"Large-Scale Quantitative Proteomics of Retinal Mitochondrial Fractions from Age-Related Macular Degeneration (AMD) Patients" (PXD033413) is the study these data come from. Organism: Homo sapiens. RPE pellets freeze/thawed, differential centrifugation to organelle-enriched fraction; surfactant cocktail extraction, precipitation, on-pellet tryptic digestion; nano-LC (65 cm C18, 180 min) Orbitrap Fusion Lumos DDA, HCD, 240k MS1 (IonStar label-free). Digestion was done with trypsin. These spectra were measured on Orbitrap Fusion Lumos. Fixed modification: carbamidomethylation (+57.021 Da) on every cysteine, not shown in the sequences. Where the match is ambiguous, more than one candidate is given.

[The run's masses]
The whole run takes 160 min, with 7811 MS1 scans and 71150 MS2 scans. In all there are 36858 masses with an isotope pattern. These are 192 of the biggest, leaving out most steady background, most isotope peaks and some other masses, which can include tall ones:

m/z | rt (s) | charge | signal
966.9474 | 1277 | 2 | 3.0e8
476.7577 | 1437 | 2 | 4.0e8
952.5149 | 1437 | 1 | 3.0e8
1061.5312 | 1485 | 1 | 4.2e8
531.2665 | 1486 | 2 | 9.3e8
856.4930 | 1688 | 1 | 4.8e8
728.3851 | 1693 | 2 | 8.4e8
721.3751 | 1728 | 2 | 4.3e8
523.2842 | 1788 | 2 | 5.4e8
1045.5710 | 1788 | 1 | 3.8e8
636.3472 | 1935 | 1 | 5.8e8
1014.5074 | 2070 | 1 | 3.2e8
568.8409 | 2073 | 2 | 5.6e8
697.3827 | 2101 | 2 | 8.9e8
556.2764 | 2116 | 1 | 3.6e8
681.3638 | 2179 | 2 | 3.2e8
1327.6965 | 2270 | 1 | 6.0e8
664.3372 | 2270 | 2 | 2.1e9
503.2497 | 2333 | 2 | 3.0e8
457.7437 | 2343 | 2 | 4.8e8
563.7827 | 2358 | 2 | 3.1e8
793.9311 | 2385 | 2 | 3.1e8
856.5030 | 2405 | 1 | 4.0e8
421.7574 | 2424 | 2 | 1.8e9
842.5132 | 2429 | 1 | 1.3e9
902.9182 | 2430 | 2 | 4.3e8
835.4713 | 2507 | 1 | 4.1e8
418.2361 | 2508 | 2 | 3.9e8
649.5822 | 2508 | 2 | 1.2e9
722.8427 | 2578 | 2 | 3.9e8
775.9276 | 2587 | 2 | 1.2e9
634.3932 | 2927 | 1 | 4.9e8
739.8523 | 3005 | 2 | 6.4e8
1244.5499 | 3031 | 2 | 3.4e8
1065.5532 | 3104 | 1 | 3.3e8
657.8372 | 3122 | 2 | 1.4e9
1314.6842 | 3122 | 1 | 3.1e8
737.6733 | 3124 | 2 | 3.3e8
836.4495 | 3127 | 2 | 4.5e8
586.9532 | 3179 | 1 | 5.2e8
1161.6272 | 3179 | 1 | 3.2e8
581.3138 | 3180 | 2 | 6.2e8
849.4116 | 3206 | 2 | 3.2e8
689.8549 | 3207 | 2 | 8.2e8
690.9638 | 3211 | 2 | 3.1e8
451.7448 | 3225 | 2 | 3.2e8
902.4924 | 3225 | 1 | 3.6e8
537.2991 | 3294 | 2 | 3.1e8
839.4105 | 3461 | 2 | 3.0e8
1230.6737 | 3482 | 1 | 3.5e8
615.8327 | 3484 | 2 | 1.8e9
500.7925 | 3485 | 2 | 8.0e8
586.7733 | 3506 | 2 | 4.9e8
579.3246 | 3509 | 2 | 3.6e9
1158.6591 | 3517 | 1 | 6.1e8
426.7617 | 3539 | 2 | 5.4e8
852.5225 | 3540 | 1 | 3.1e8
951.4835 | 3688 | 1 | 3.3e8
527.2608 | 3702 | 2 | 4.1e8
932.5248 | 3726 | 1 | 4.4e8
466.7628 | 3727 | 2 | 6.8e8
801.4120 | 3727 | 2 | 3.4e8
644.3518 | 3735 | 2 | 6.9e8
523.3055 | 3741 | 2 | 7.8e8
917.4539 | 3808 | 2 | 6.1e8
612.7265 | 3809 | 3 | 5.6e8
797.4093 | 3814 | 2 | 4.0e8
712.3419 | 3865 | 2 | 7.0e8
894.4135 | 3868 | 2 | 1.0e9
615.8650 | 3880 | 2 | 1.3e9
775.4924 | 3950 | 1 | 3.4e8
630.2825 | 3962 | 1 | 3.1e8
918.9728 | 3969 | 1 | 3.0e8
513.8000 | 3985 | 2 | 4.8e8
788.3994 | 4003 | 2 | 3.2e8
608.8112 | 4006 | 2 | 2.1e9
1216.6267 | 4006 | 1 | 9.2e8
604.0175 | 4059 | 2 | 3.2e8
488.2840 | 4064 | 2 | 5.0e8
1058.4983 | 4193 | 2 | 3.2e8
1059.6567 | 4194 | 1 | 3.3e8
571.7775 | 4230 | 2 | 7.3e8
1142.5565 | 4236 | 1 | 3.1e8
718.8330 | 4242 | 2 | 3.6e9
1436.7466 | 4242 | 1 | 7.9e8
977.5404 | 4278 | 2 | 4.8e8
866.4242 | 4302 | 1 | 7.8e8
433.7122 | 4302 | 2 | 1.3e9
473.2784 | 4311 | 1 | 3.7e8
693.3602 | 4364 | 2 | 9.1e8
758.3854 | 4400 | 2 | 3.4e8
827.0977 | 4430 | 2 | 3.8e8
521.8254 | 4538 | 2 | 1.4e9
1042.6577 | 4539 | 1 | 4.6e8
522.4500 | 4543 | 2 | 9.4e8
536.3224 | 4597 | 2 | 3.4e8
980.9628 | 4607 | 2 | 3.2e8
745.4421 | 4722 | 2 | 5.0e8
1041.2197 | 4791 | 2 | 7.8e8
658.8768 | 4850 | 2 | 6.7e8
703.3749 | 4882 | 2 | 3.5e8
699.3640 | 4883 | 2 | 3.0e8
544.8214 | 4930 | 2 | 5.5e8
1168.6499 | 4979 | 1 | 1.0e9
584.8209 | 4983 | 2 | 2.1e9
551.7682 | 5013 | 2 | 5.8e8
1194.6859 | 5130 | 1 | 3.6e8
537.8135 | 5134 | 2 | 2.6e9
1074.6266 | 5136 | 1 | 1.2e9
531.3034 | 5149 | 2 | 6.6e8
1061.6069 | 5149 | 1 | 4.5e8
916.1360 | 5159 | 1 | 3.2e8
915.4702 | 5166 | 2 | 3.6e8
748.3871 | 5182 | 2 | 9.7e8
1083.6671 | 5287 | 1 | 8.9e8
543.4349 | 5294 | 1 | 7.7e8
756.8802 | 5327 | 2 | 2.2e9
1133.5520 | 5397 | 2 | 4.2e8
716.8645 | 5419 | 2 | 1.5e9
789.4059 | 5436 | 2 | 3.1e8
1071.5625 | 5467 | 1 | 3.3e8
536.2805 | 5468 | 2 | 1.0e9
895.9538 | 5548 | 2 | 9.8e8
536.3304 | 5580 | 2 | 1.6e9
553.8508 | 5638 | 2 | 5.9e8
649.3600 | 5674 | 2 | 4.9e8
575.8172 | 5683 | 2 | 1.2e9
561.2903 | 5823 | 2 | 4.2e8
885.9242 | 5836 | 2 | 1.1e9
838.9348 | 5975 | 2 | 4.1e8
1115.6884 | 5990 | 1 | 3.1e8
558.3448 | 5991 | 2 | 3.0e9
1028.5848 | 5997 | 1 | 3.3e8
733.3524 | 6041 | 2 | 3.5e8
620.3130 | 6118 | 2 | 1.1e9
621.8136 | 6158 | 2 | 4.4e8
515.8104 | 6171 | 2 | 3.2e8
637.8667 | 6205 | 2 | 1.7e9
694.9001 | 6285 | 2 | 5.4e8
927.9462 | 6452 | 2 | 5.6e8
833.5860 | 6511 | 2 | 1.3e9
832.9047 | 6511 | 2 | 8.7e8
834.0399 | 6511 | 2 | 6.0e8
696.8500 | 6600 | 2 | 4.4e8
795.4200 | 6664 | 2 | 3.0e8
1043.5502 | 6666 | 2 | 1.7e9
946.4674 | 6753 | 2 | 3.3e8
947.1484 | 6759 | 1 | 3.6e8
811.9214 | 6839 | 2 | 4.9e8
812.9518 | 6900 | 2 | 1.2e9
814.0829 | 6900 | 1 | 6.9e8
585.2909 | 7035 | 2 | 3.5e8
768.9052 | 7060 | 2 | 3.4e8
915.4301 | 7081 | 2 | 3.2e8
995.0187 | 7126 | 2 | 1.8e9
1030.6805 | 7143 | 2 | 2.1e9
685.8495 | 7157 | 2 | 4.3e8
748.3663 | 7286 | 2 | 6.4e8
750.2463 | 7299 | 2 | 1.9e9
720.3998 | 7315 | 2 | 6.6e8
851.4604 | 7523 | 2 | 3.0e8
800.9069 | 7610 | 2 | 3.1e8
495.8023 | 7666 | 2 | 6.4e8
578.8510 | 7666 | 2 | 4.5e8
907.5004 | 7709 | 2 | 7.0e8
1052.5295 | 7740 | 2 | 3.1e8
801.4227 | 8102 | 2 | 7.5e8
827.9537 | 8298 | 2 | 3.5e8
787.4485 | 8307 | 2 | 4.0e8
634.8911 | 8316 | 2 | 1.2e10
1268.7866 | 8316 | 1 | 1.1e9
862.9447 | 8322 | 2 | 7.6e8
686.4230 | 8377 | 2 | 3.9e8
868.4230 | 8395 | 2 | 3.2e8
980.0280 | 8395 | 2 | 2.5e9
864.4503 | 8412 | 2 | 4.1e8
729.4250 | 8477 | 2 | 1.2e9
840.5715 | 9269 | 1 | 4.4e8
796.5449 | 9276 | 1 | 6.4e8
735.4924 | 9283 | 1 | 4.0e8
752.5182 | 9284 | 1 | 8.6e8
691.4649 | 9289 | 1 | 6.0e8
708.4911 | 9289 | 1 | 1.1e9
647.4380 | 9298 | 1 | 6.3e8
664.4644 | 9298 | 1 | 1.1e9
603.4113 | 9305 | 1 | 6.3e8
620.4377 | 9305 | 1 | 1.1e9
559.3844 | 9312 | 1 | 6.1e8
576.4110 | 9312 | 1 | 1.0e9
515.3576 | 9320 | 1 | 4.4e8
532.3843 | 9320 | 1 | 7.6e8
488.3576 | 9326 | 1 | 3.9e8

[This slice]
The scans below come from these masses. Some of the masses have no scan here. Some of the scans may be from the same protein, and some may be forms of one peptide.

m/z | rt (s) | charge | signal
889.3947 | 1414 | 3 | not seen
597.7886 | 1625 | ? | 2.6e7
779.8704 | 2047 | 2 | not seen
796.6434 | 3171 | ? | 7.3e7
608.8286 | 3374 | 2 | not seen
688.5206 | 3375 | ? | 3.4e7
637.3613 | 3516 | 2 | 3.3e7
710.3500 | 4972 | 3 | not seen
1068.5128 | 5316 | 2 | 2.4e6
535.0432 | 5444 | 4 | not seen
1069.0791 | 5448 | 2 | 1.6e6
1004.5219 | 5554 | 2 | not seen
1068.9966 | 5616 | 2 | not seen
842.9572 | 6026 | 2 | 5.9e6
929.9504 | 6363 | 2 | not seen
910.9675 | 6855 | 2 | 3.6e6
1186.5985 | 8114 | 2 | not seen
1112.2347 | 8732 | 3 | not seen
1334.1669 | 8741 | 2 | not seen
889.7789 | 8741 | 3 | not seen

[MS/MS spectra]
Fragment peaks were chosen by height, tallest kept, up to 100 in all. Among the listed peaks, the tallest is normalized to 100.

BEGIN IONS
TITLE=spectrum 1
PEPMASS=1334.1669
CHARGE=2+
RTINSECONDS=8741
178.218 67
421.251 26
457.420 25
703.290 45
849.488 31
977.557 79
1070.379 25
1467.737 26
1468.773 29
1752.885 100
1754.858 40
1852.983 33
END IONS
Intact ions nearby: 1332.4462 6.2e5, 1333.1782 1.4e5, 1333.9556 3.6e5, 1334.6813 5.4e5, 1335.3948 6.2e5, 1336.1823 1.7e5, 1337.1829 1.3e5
Top hit: DSEASNVLVGEVDFLDQPFIAFVR (confidence 90%)
Protein: Electrogenic sodium bicarbonate cotransporter 4 (SLC4A5, Q9BY07)
Identified fragments:
421.251: y3
703.290: b7
849.488: y7
977.557: y8
1467.737: y12
1752.885: y15

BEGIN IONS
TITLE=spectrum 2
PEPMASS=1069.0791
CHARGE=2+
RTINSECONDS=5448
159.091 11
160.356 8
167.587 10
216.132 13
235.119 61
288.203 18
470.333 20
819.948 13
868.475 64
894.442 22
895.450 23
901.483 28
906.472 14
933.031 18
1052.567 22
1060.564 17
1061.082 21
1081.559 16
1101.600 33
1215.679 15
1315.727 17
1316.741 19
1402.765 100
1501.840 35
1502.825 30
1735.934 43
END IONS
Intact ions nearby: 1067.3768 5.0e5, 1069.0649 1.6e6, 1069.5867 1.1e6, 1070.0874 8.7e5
Top hit: WSKPHVSTLSLHSLFELR (confidence 90%)
Protein: Electrogenic sodium bicarbonate cotransporter 4 (SLC4A5, Q9BY07)
Identified fragments:
159.091: imm W
216.132: SK internal
235.119: PH internal
288.203: y2
819.948: y14²⁺
868.475: y15²⁺
901.483: y7
1060.564: precursor-NH3²⁺
1101.600: y9
1315.727: y11
1316.741: y11 M+1
1402.765: y12
1501.840: y13
1735.934: y15

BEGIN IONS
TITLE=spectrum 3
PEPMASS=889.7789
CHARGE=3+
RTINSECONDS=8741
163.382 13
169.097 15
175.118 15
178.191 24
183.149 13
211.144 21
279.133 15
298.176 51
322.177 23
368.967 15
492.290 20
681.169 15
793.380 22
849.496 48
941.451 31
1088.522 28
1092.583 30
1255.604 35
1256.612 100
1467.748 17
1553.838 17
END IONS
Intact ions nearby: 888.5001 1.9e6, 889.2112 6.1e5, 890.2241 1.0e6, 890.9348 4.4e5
Top hit: DSEASNVLVGEVDFLDQPFIAFVR (confidence 60%); alternatively none of these (confidence 40%)
Protein: Electrogenic sodium bicarbonate cotransporter 4 (SLC4A5, Q9BY07), if the peptide is right
Identified fragments:
175.118: y1
492.290: y4
849.496: y7
1092.583: y9
1467.748: y12

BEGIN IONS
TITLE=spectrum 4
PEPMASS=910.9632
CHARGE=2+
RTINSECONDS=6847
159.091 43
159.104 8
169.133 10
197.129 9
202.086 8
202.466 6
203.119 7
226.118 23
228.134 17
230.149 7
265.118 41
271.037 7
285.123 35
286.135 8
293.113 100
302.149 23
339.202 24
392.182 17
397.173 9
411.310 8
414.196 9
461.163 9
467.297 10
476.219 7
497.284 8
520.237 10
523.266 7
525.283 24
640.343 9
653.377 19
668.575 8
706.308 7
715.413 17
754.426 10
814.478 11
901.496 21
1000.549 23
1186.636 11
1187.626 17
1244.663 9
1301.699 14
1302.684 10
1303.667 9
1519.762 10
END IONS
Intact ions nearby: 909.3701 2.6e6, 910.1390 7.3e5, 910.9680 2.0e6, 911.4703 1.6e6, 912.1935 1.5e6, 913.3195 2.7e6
Top hit: YEVQGEVFTKPQLWP (confidence 99%)
Protein: C-reactive protein (CRP, P02741)
Identified fragments:
159.091: imm W
226.118: PQ internal
228.134: VQ internal
230.149: TK internal
265.118: a2
293.113: b2
302.149: y2
339.202: PQL internal
392.182: b3
414.196: EVQG internal
467.297: KPQL internal
520.237: b4
525.283: y4-H2O
640.343: y5
706.308: b6
1244.663: y10
1301.699: y11
1519.762: b13

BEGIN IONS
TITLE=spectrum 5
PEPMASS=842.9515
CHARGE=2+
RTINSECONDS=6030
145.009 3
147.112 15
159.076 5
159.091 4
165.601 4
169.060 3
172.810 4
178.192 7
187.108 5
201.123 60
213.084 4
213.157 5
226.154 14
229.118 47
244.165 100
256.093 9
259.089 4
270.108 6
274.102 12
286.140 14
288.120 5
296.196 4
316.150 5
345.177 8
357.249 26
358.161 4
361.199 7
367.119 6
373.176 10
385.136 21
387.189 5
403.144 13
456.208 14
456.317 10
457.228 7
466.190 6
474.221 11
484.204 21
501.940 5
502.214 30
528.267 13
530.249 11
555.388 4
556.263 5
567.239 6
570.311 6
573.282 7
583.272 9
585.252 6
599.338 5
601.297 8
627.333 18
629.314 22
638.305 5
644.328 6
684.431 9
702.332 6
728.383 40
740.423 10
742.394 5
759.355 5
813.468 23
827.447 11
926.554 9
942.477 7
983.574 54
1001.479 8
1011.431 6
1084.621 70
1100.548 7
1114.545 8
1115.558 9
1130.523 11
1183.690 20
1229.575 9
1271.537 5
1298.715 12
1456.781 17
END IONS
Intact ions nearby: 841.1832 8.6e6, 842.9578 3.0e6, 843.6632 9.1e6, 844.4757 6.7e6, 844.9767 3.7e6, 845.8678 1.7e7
Top hit: VEGTDVTGIEEVVIPK (confidence 99%)
Protein: Small ribosomal subunit protein mS39 (PTCD3, Q96EY7)
Identified fragments:
147.112: y1
159.076: GT internal
201.123: a2
213.157: VI internal
226.154: y2-H2O
229.118: b2
244.165: y2
256.093: GTD-H2O internal
270.108: EGT-H2O internal
274.102: GTD internal
286.140: b3
288.120: EGT internal
316.150: TDV internal
357.249: y3
358.161: EEV internal
387.189: b4
403.144: EGTD internal
456.317: y4
457.228: EEVV internal
474.221: a5
484.204: b5-H2O
502.214: b5
555.388: y5
583.272: b6-H2O
684.431: y6
702.332: b7
759.355: b8
813.468: y7
926.554: y8
983.574: y9
1001.479: b10
1084.621: y10
1130.523: b11
1183.690: y11
1229.575: b12
1298.715: y12
1456.781: y14

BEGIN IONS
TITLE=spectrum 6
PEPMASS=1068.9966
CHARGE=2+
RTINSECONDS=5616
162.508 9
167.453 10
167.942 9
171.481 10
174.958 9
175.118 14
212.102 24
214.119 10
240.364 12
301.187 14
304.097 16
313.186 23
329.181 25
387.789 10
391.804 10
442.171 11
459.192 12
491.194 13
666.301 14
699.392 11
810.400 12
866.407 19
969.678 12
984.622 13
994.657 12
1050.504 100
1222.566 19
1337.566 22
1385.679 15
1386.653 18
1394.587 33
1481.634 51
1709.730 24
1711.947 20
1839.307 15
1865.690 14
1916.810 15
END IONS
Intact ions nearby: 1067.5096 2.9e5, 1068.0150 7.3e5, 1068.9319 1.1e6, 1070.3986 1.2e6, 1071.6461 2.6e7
Top hit: GTAVVDLSGN[+0.9840]GDPSSICTVMR (confidence 98%)
Protein: Probable arginine--tRNA ligase, mitochondrial (RARS2, Q5T160)
Identified fragments:
175.118: y1
212.102: b3-H2O
301.187: a4
329.181: b4
666.301: y5
866.407: y7
1050.504: y9
1222.566: y11
1337.566: y12
1394.587: y13
1481.634: y14
1709.730: y16

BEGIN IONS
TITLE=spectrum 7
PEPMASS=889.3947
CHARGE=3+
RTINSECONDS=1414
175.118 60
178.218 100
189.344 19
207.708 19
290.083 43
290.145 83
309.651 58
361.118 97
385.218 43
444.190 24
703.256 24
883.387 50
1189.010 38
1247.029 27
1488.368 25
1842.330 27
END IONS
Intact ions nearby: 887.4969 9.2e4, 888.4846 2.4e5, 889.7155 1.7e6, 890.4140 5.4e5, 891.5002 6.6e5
Top hit: CEAVTADSRPHSPQYPHDGRDDR (confidence 60%); alternatively none of these (confidence 40%)
Protein: 5,6-dihydroxyindole-2-carboxylic acid oxidase (TYRP1, P17643), if the peptide is right
Identified fragments:
175.118: y1
290.083: b2
290.145: y2
309.651: y5²⁺
361.118: b3
883.387: precursor-H2O³⁺
1189.010: b21²⁺

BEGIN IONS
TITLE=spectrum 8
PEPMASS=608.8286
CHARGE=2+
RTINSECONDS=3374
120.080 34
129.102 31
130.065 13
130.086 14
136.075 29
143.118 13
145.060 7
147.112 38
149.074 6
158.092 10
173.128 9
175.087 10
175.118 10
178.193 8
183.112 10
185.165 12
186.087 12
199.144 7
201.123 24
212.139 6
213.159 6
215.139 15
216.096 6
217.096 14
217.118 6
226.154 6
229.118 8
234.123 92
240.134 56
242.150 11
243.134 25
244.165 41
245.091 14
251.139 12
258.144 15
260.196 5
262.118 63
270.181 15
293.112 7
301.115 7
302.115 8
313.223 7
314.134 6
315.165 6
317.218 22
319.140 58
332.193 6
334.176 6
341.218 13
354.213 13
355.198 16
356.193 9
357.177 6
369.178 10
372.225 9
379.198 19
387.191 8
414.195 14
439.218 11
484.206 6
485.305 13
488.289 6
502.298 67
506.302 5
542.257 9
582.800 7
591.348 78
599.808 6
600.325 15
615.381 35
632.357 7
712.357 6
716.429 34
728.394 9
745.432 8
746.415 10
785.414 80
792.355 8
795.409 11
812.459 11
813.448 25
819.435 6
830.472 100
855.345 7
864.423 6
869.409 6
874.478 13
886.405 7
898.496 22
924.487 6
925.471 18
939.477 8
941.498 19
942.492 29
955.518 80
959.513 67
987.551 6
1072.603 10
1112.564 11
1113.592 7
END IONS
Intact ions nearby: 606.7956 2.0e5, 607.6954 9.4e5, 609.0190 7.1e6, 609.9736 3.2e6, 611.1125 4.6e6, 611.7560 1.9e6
Top hit: GSLENTLGQGLK (confidence 99%)
Protein: Peripherin-2 (PRPH2, P23942)
Identified fragments:
129.102: y1-H2O
130.086: y1-NH3
145.060: b2
147.112: y1
240.134: b3-H2O
258.144: b3
260.196: y2
317.218: y3
356.193: LGQG internal
357.177: LEN internal
369.178: b4-H2O
387.191: b4
484.206: b5-NH3
502.298: y5
615.381: y6
716.429: y7
812.459: y8-H2O
813.448: y8-NH3
830.472: y8
941.498: y9-H2O
942.492: y9-NH3
959.513: y9
1072.603: y10
Likely interfering peptide: NFGIGQDIQPK (2+, m/z 608.82): y2 244.165, b2 262.118, b3 319.140, y3 372.225, y4 485.305, y6 728.394, y7 785.414, y8 898.496, y9 955.518

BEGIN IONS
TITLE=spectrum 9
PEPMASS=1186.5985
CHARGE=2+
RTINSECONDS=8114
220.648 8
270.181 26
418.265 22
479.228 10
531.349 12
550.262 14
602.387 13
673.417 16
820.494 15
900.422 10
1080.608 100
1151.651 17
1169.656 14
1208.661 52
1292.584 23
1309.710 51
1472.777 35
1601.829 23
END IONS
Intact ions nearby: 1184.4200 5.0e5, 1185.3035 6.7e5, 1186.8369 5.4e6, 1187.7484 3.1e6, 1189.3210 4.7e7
Top hit: IGVVGGCQEYTGAPYFAAISALK (confidence 99%)
Protein: ATP-dependent (S)-NAD(P)H-hydrate dehydratase (NAXD, Q8IW45)
Identified fragments:
270.181: b3
418.265: y4
479.228: APYF internal
531.349: y5
550.262: PYFAA internal
602.387: y6
673.417: y7
820.494: y8
900.422: b9
1080.608: y10
1151.651: y11
1208.661: y12
1292.584: b13
1309.710: y13
1472.777: y14
1601.829: y15

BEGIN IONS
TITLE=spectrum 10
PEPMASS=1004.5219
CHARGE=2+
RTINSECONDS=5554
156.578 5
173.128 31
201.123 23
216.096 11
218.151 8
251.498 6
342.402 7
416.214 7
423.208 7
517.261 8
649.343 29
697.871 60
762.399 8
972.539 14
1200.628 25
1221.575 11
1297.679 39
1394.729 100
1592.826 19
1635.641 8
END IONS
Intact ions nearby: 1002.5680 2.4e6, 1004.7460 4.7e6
Top hit: SLSQPTPPPMPILSQSEAK (confidence 90%)
Protein: Microtubule-actin cross-linking factor 1, isoforms 1/2/3/4/5 (MACF1, Q9UPN3)
Identified fragments:
173.128: a2
201.123: b2
216.096: SQ internal
218.151: y2
416.214: b4
423.208: PPPM internal
649.343: y12²⁺
697.871: y13²⁺
762.399: y7
972.539: y9
1200.628: y11
1297.679: y12
1394.729: y13
1592.826: y15

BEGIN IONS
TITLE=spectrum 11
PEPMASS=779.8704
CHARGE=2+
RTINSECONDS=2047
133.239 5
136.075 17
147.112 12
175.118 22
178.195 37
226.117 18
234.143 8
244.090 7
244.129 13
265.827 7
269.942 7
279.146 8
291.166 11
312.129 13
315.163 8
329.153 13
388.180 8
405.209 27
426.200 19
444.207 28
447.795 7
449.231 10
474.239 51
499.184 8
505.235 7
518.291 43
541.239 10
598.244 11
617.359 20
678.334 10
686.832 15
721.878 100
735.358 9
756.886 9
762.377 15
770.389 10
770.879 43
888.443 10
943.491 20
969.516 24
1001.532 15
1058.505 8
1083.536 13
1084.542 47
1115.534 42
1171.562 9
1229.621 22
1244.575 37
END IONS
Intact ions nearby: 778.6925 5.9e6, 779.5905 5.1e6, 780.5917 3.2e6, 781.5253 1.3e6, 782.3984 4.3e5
Top hit: ADKEGDYYVLNGSK (confidence 99%)
Protein: Short/branched chain specific acyl-CoA dehydrogenase, mitochondrial (ACADSB, P45954)
Identified fragments:
136.075: imm Y
147.112: y1
234.143: y2
244.129: DK internal
291.166: y3
315.163: b3
388.180: y4-NH3
405.209: y4
426.200: b4-H2O
444.207: b4
499.184: GDYY internal
518.291: y5
598.244: b6-H2O
617.359: y6
678.334: y12-NH3²⁺
686.832: y12²⁺
943.491: y8
1058.505: y9
1115.534: y10
1244.575: y11

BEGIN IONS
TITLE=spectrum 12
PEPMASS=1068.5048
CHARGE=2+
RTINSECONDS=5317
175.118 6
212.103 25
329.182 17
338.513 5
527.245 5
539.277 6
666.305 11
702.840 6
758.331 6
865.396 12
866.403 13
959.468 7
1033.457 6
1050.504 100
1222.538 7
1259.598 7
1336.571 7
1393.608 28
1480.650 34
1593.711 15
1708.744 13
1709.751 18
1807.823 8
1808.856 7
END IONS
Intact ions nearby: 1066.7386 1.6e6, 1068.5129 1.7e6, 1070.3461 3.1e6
Relative to scan 6, the neutral mass is about 0.98 Da lighter. Shared peaks include that scan's b4, y1, y5 and y9. Moved by the same mass: that scan's y13 to 1393.608, y14 to 1480.650, y16 to 1708.744.
Top hit: GTAVVDLSGNGDPSSICTVMR (confidence 90%)
Protein: Probable arginine--tRNA ligase, mitochondrial (RARS2, Q5T160)
Identified fragments:
175.118: y1
212.103: b3-H2O
329.182: b4
666.305: y5
1050.504: y9
1222.538: y11
1393.608: y13
1480.650: y14
1593.711: y15
1708.744: y16
1709.751: y16 M+1
1807.823: y17

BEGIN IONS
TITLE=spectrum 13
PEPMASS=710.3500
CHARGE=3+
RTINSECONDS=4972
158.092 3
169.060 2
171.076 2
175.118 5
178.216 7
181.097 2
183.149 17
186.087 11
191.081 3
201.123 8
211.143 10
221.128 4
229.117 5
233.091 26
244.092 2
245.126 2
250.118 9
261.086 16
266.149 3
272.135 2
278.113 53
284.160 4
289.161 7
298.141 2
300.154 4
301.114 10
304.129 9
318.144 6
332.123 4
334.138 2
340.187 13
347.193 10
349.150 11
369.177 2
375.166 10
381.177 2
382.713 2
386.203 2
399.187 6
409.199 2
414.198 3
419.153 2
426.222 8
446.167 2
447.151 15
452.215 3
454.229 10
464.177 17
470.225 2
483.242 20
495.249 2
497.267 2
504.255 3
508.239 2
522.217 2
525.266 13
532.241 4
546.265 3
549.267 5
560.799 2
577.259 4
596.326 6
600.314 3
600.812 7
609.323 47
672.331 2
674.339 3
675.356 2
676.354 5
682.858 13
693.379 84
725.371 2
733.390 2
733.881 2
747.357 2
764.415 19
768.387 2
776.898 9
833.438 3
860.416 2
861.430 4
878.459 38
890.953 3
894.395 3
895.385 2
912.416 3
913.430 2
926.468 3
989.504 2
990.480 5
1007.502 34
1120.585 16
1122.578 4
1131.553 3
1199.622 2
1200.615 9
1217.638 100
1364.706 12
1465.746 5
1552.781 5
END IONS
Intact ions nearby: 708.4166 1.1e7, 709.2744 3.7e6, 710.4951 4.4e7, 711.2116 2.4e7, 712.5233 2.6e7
Top hit: YNADISTFPLENAPIGHNR (confidence 99%)
Protein: 5,6-dihydroxyindole-2-carboxylic acid oxidase (TYRP1, P17643)
Identified fragments:
158.092: y1-NH3
175.118: y1
183.149: PL-CO internal
186.087: NA internal
201.123: IS internal
211.143: PL internal
229.117: DI internal
244.092: EN internal
245.126: FP internal
250.118: a2
261.086: b2-NH3
272.135: y2-NH3
278.113: b2
289.161: y2
300.154: ADI internal
301.114: NAD internal
332.123: b3-NH3
340.187: PLE internal
347.193: y6²⁺
349.150: b3
382.713: y7²⁺
409.199: y3-NH3
414.198: NADI internal
426.222: y3
446.167: b4-H2O
447.151: b4-NH3
454.229: PLEN internal
464.177: b4
483.242: y4
495.249: y9-H2O²⁺
504.255: y9²⁺
525.266: PLENA internal
549.267: a5
560.799: y10²⁺
577.259: b5
596.326: y5
600.314: y11-H2O²⁺
600.812: y11-NH3²⁺
609.323: y11²⁺
674.339: y12-NH3²⁺
676.354: y6-NH3
682.858: y12²⁺
693.379: y6
764.415: y7
768.387: y14-NH3²⁺
776.898: y14²⁺
833.438: y15²⁺
861.430: y8-NH3
878.459: y8
890.953: y16²⁺
894.395: b8-H2O
895.385: b8-NH3
912.416: b8
926.468: y17²⁺
990.480: y9-NH3
1007.502: y9
1120.585: y10
1199.622: y11-H2O
1200.615: y11-NH3
1217.638: y11
1364.706: y12
1465.746: y13
1552.781: y14

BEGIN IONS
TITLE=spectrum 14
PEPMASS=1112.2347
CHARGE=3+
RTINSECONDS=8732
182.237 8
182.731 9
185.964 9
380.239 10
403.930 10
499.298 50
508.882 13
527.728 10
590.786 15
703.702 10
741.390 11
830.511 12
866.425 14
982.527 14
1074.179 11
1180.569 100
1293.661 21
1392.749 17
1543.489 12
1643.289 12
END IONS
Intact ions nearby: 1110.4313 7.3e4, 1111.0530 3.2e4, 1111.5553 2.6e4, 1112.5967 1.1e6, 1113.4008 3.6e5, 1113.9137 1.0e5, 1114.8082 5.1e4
Top hit: NREDLIAGIDEFLDEVIVLPPGEWDPNIR (confidence 60%); alternatively none of these (confidence 40%)
Protein: Electrogenic sodium bicarbonate cotransporter 4 (SLC4A5, Q9BY07), if the peptide is right
Identified fragments:
499.298: y4
590.786: y10²⁺
741.390: b6
982.527: b9
1180.569: y10
1293.661: y11
1392.749: y12

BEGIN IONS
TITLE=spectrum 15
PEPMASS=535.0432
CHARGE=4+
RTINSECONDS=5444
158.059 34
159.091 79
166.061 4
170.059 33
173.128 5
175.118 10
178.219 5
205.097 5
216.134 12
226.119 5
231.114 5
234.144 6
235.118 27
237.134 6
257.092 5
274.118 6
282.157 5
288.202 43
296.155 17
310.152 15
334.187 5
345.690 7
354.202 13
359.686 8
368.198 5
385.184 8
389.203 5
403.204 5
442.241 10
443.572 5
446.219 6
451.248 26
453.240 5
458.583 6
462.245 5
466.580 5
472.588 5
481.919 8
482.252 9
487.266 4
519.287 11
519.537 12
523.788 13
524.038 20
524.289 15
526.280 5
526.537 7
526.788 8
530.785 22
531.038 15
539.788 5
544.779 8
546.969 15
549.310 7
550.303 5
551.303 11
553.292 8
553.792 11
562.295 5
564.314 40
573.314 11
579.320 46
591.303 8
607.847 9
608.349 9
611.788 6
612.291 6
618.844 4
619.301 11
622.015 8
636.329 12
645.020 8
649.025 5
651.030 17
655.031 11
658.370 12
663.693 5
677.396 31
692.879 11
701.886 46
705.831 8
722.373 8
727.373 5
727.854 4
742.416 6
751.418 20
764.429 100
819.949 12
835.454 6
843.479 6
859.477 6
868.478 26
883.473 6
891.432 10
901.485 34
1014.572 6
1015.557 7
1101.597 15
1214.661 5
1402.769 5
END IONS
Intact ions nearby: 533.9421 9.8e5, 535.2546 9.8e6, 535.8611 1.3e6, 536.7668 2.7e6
The same neutral mass as scan 2, at another charge and at about the same time. Shared peaks include scan 2's y2, y7, y9, y12, y14²⁺ and y15²⁺.
Top hit: WSKPHVSTLSLHSLFELR (confidence 99%)
Protein: Electrogenic sodium bicarbonate cotransporter 4 (SLC4A5, Q9BY07)
Identified fragments:
159.091: imm W
175.118: y1
216.134: SK internal
235.118: PH internal
237.134: HV internal
274.118: b2
288.202: y2
310.152: b5-NH3²⁺
334.187: PHV internal
359.686: b6-NH3²⁺
368.198: b6²⁺
385.184: b3-NH3
389.203: STLS internal
403.204: b7-NH3²⁺
442.241: y7-H2O²⁺
451.248: y7²⁺
453.240: b8-H2O²⁺
458.583: b12³⁺
462.245: b8²⁺
530.785: precursor-NH3⁴⁺
531.038: precursor-NH3⁴⁺ M+1
546.969: y14³⁺
551.303: y9²⁺
553.292: b10-H2O²⁺
562.295: b10²⁺
564.314: y4
579.320: y15³⁺
607.847: y10²⁺
608.349: y10²⁺ M+1
618.844: b11²⁺
619.301: b5-NH3
622.015: y16³⁺
636.329: b5
651.030: y17³⁺
658.370: y11²⁺
677.396: y5
692.879: y12-H2O²⁺
701.886: y12²⁺
722.373: b13-NH3²⁺
742.416: y13-H2O²⁺
751.418: y13²⁺
764.429: y6
819.949: y14²⁺
859.477: y15-H2O²⁺
868.478: y15²⁺
883.473: y7-H2O
901.485: y7
1014.572: y8
1101.597: y9
1402.769: y12

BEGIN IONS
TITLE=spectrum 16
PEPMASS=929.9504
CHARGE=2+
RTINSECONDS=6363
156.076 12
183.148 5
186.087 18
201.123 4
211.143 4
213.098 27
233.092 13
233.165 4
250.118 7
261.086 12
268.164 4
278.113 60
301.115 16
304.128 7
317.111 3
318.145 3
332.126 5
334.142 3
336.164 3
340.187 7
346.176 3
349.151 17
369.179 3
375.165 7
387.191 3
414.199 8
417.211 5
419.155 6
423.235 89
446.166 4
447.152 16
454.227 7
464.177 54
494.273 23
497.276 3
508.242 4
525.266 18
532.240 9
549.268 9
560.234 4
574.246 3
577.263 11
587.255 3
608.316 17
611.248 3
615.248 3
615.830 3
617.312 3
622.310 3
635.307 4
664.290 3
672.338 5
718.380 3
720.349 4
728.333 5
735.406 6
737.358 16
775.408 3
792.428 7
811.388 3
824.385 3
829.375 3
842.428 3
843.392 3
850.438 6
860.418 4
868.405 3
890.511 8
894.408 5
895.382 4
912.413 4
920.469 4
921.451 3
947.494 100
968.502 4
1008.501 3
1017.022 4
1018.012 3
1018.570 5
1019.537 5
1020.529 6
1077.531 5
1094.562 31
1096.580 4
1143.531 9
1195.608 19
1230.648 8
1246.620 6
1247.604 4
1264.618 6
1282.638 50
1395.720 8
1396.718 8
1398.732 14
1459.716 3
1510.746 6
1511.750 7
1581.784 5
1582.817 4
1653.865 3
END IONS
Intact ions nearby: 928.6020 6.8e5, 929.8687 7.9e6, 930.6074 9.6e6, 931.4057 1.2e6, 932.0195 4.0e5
Against scan 13, this peptide measures about 270.14 Da lighter. Recurring here: that scan's b2, b3, b4, b5 and b8. Shifted by that mass: scan 13's y3 to 156.076 (y1 here), y4 to 213.098 (y2 here), y6 to 423.235 (y4 here), y7 to 494.273 (y5 here), y8 to 608.316 (y6 here).
Top hit: YNADISTFPLENAPIGH (confidence 99%)
Protein: 5,6-dihydroxyindole-2-carboxylic acid oxidase (TYRP1, P17643)
Identified fragments:
156.076: y1
183.148: PL-CO internal
186.087: NA internal
201.123: IS internal
211.143: PL internal
213.098: y2
250.118: a2
261.086: b2-NH3
268.164: PIG internal
278.113: b2
301.115: NAD internal
332.126: b3-NH3
340.187: PLE internal
346.176: TFP internal
349.151: b3
414.199: NADI internal
417.211: y8-NH3²⁺
423.235: y4
446.166: b4-H2O
447.152: b4-NH3
454.227: PLEN internal
464.177: b4
494.273: y5
525.266: PLENA internal
549.268: a5
560.234: b5-NH3
577.263: b5
608.316: y6
664.290: b6
737.358: y7
850.438: y8
894.408: b8-H2O
895.382: b8-NH3
912.413: b8
947.494: y9
1077.531: y10-NH3
1094.562: y10
1195.608: y11
1264.618: y12-H2O
1282.638: y12
1395.720: y13
1396.718: y13 M+1
1510.746: y14
1511.750: y14 M+1
1581.784: y15

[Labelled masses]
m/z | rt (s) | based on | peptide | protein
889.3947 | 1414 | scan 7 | CEAVTADSRPHSPQYPHDGRDDR (uncertain) | TYRP1, if the peptide is right
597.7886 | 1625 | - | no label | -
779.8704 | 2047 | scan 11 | ADKEGDYYVLNGSK | ACADSB
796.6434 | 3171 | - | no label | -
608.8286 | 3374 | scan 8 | GSLENTLGQGLK | PRPH2
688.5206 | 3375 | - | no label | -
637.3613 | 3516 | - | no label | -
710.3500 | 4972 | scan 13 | YNADISTFPLENAPIGHNR | TYRP1
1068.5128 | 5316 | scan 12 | GTAVVDLSGNGDPSSICTVMR | RARS2
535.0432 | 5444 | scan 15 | WSKPHVSTLSLHSLFELR | SLC4A5
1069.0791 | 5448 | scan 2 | WSKPHVSTLSLHSLFELR | SLC4A5
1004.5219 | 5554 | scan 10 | SLSQPTPPPMPILSQSEAK | MACF1
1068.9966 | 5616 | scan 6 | GTAVVDLSGN[+0.9840]GDPSSICTVMR | RARS2
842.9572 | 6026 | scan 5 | VEGTDVTGIEEVVIPK | PTCD3
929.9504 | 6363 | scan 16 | YNADISTFPLENAPIGH | TYRP1
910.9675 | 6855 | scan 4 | YEVQGEVFTKPQLWP | CRP
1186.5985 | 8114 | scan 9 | IGVVGGCQEYTGAPYFAAISALK | NAXD
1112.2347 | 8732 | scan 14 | NREDLIAGIDEFLDEVIVLPPGEWDPNIR (uncertain) | SLC4A5, if the peptide is right
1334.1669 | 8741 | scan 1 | DSEASNVLVGEVDFLDQPFIAFVR | SLC4A5
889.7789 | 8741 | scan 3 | DSEASNVLVGEVDFLDQPFIAFVR (uncertain) | SLC4A5, if the peptide is right

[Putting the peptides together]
- Scans 1, 2 and 15: 2 peptides of Electrogenic sodium bicarbonate cotransporter 4 (SLC4A5, Q9BY07). These scans cover residues 149-166 and 301-324 of its 1137 residues. Scans 3 and 14 may belong here too.
- Scans 13 and 16: 2 peptides of 5,6-dihydroxyindole-2-carboxylic acid oxidase (TYRP1, P17643). These scans cover residues 418-436 of its 537 residues. Scan 7 may belong here too.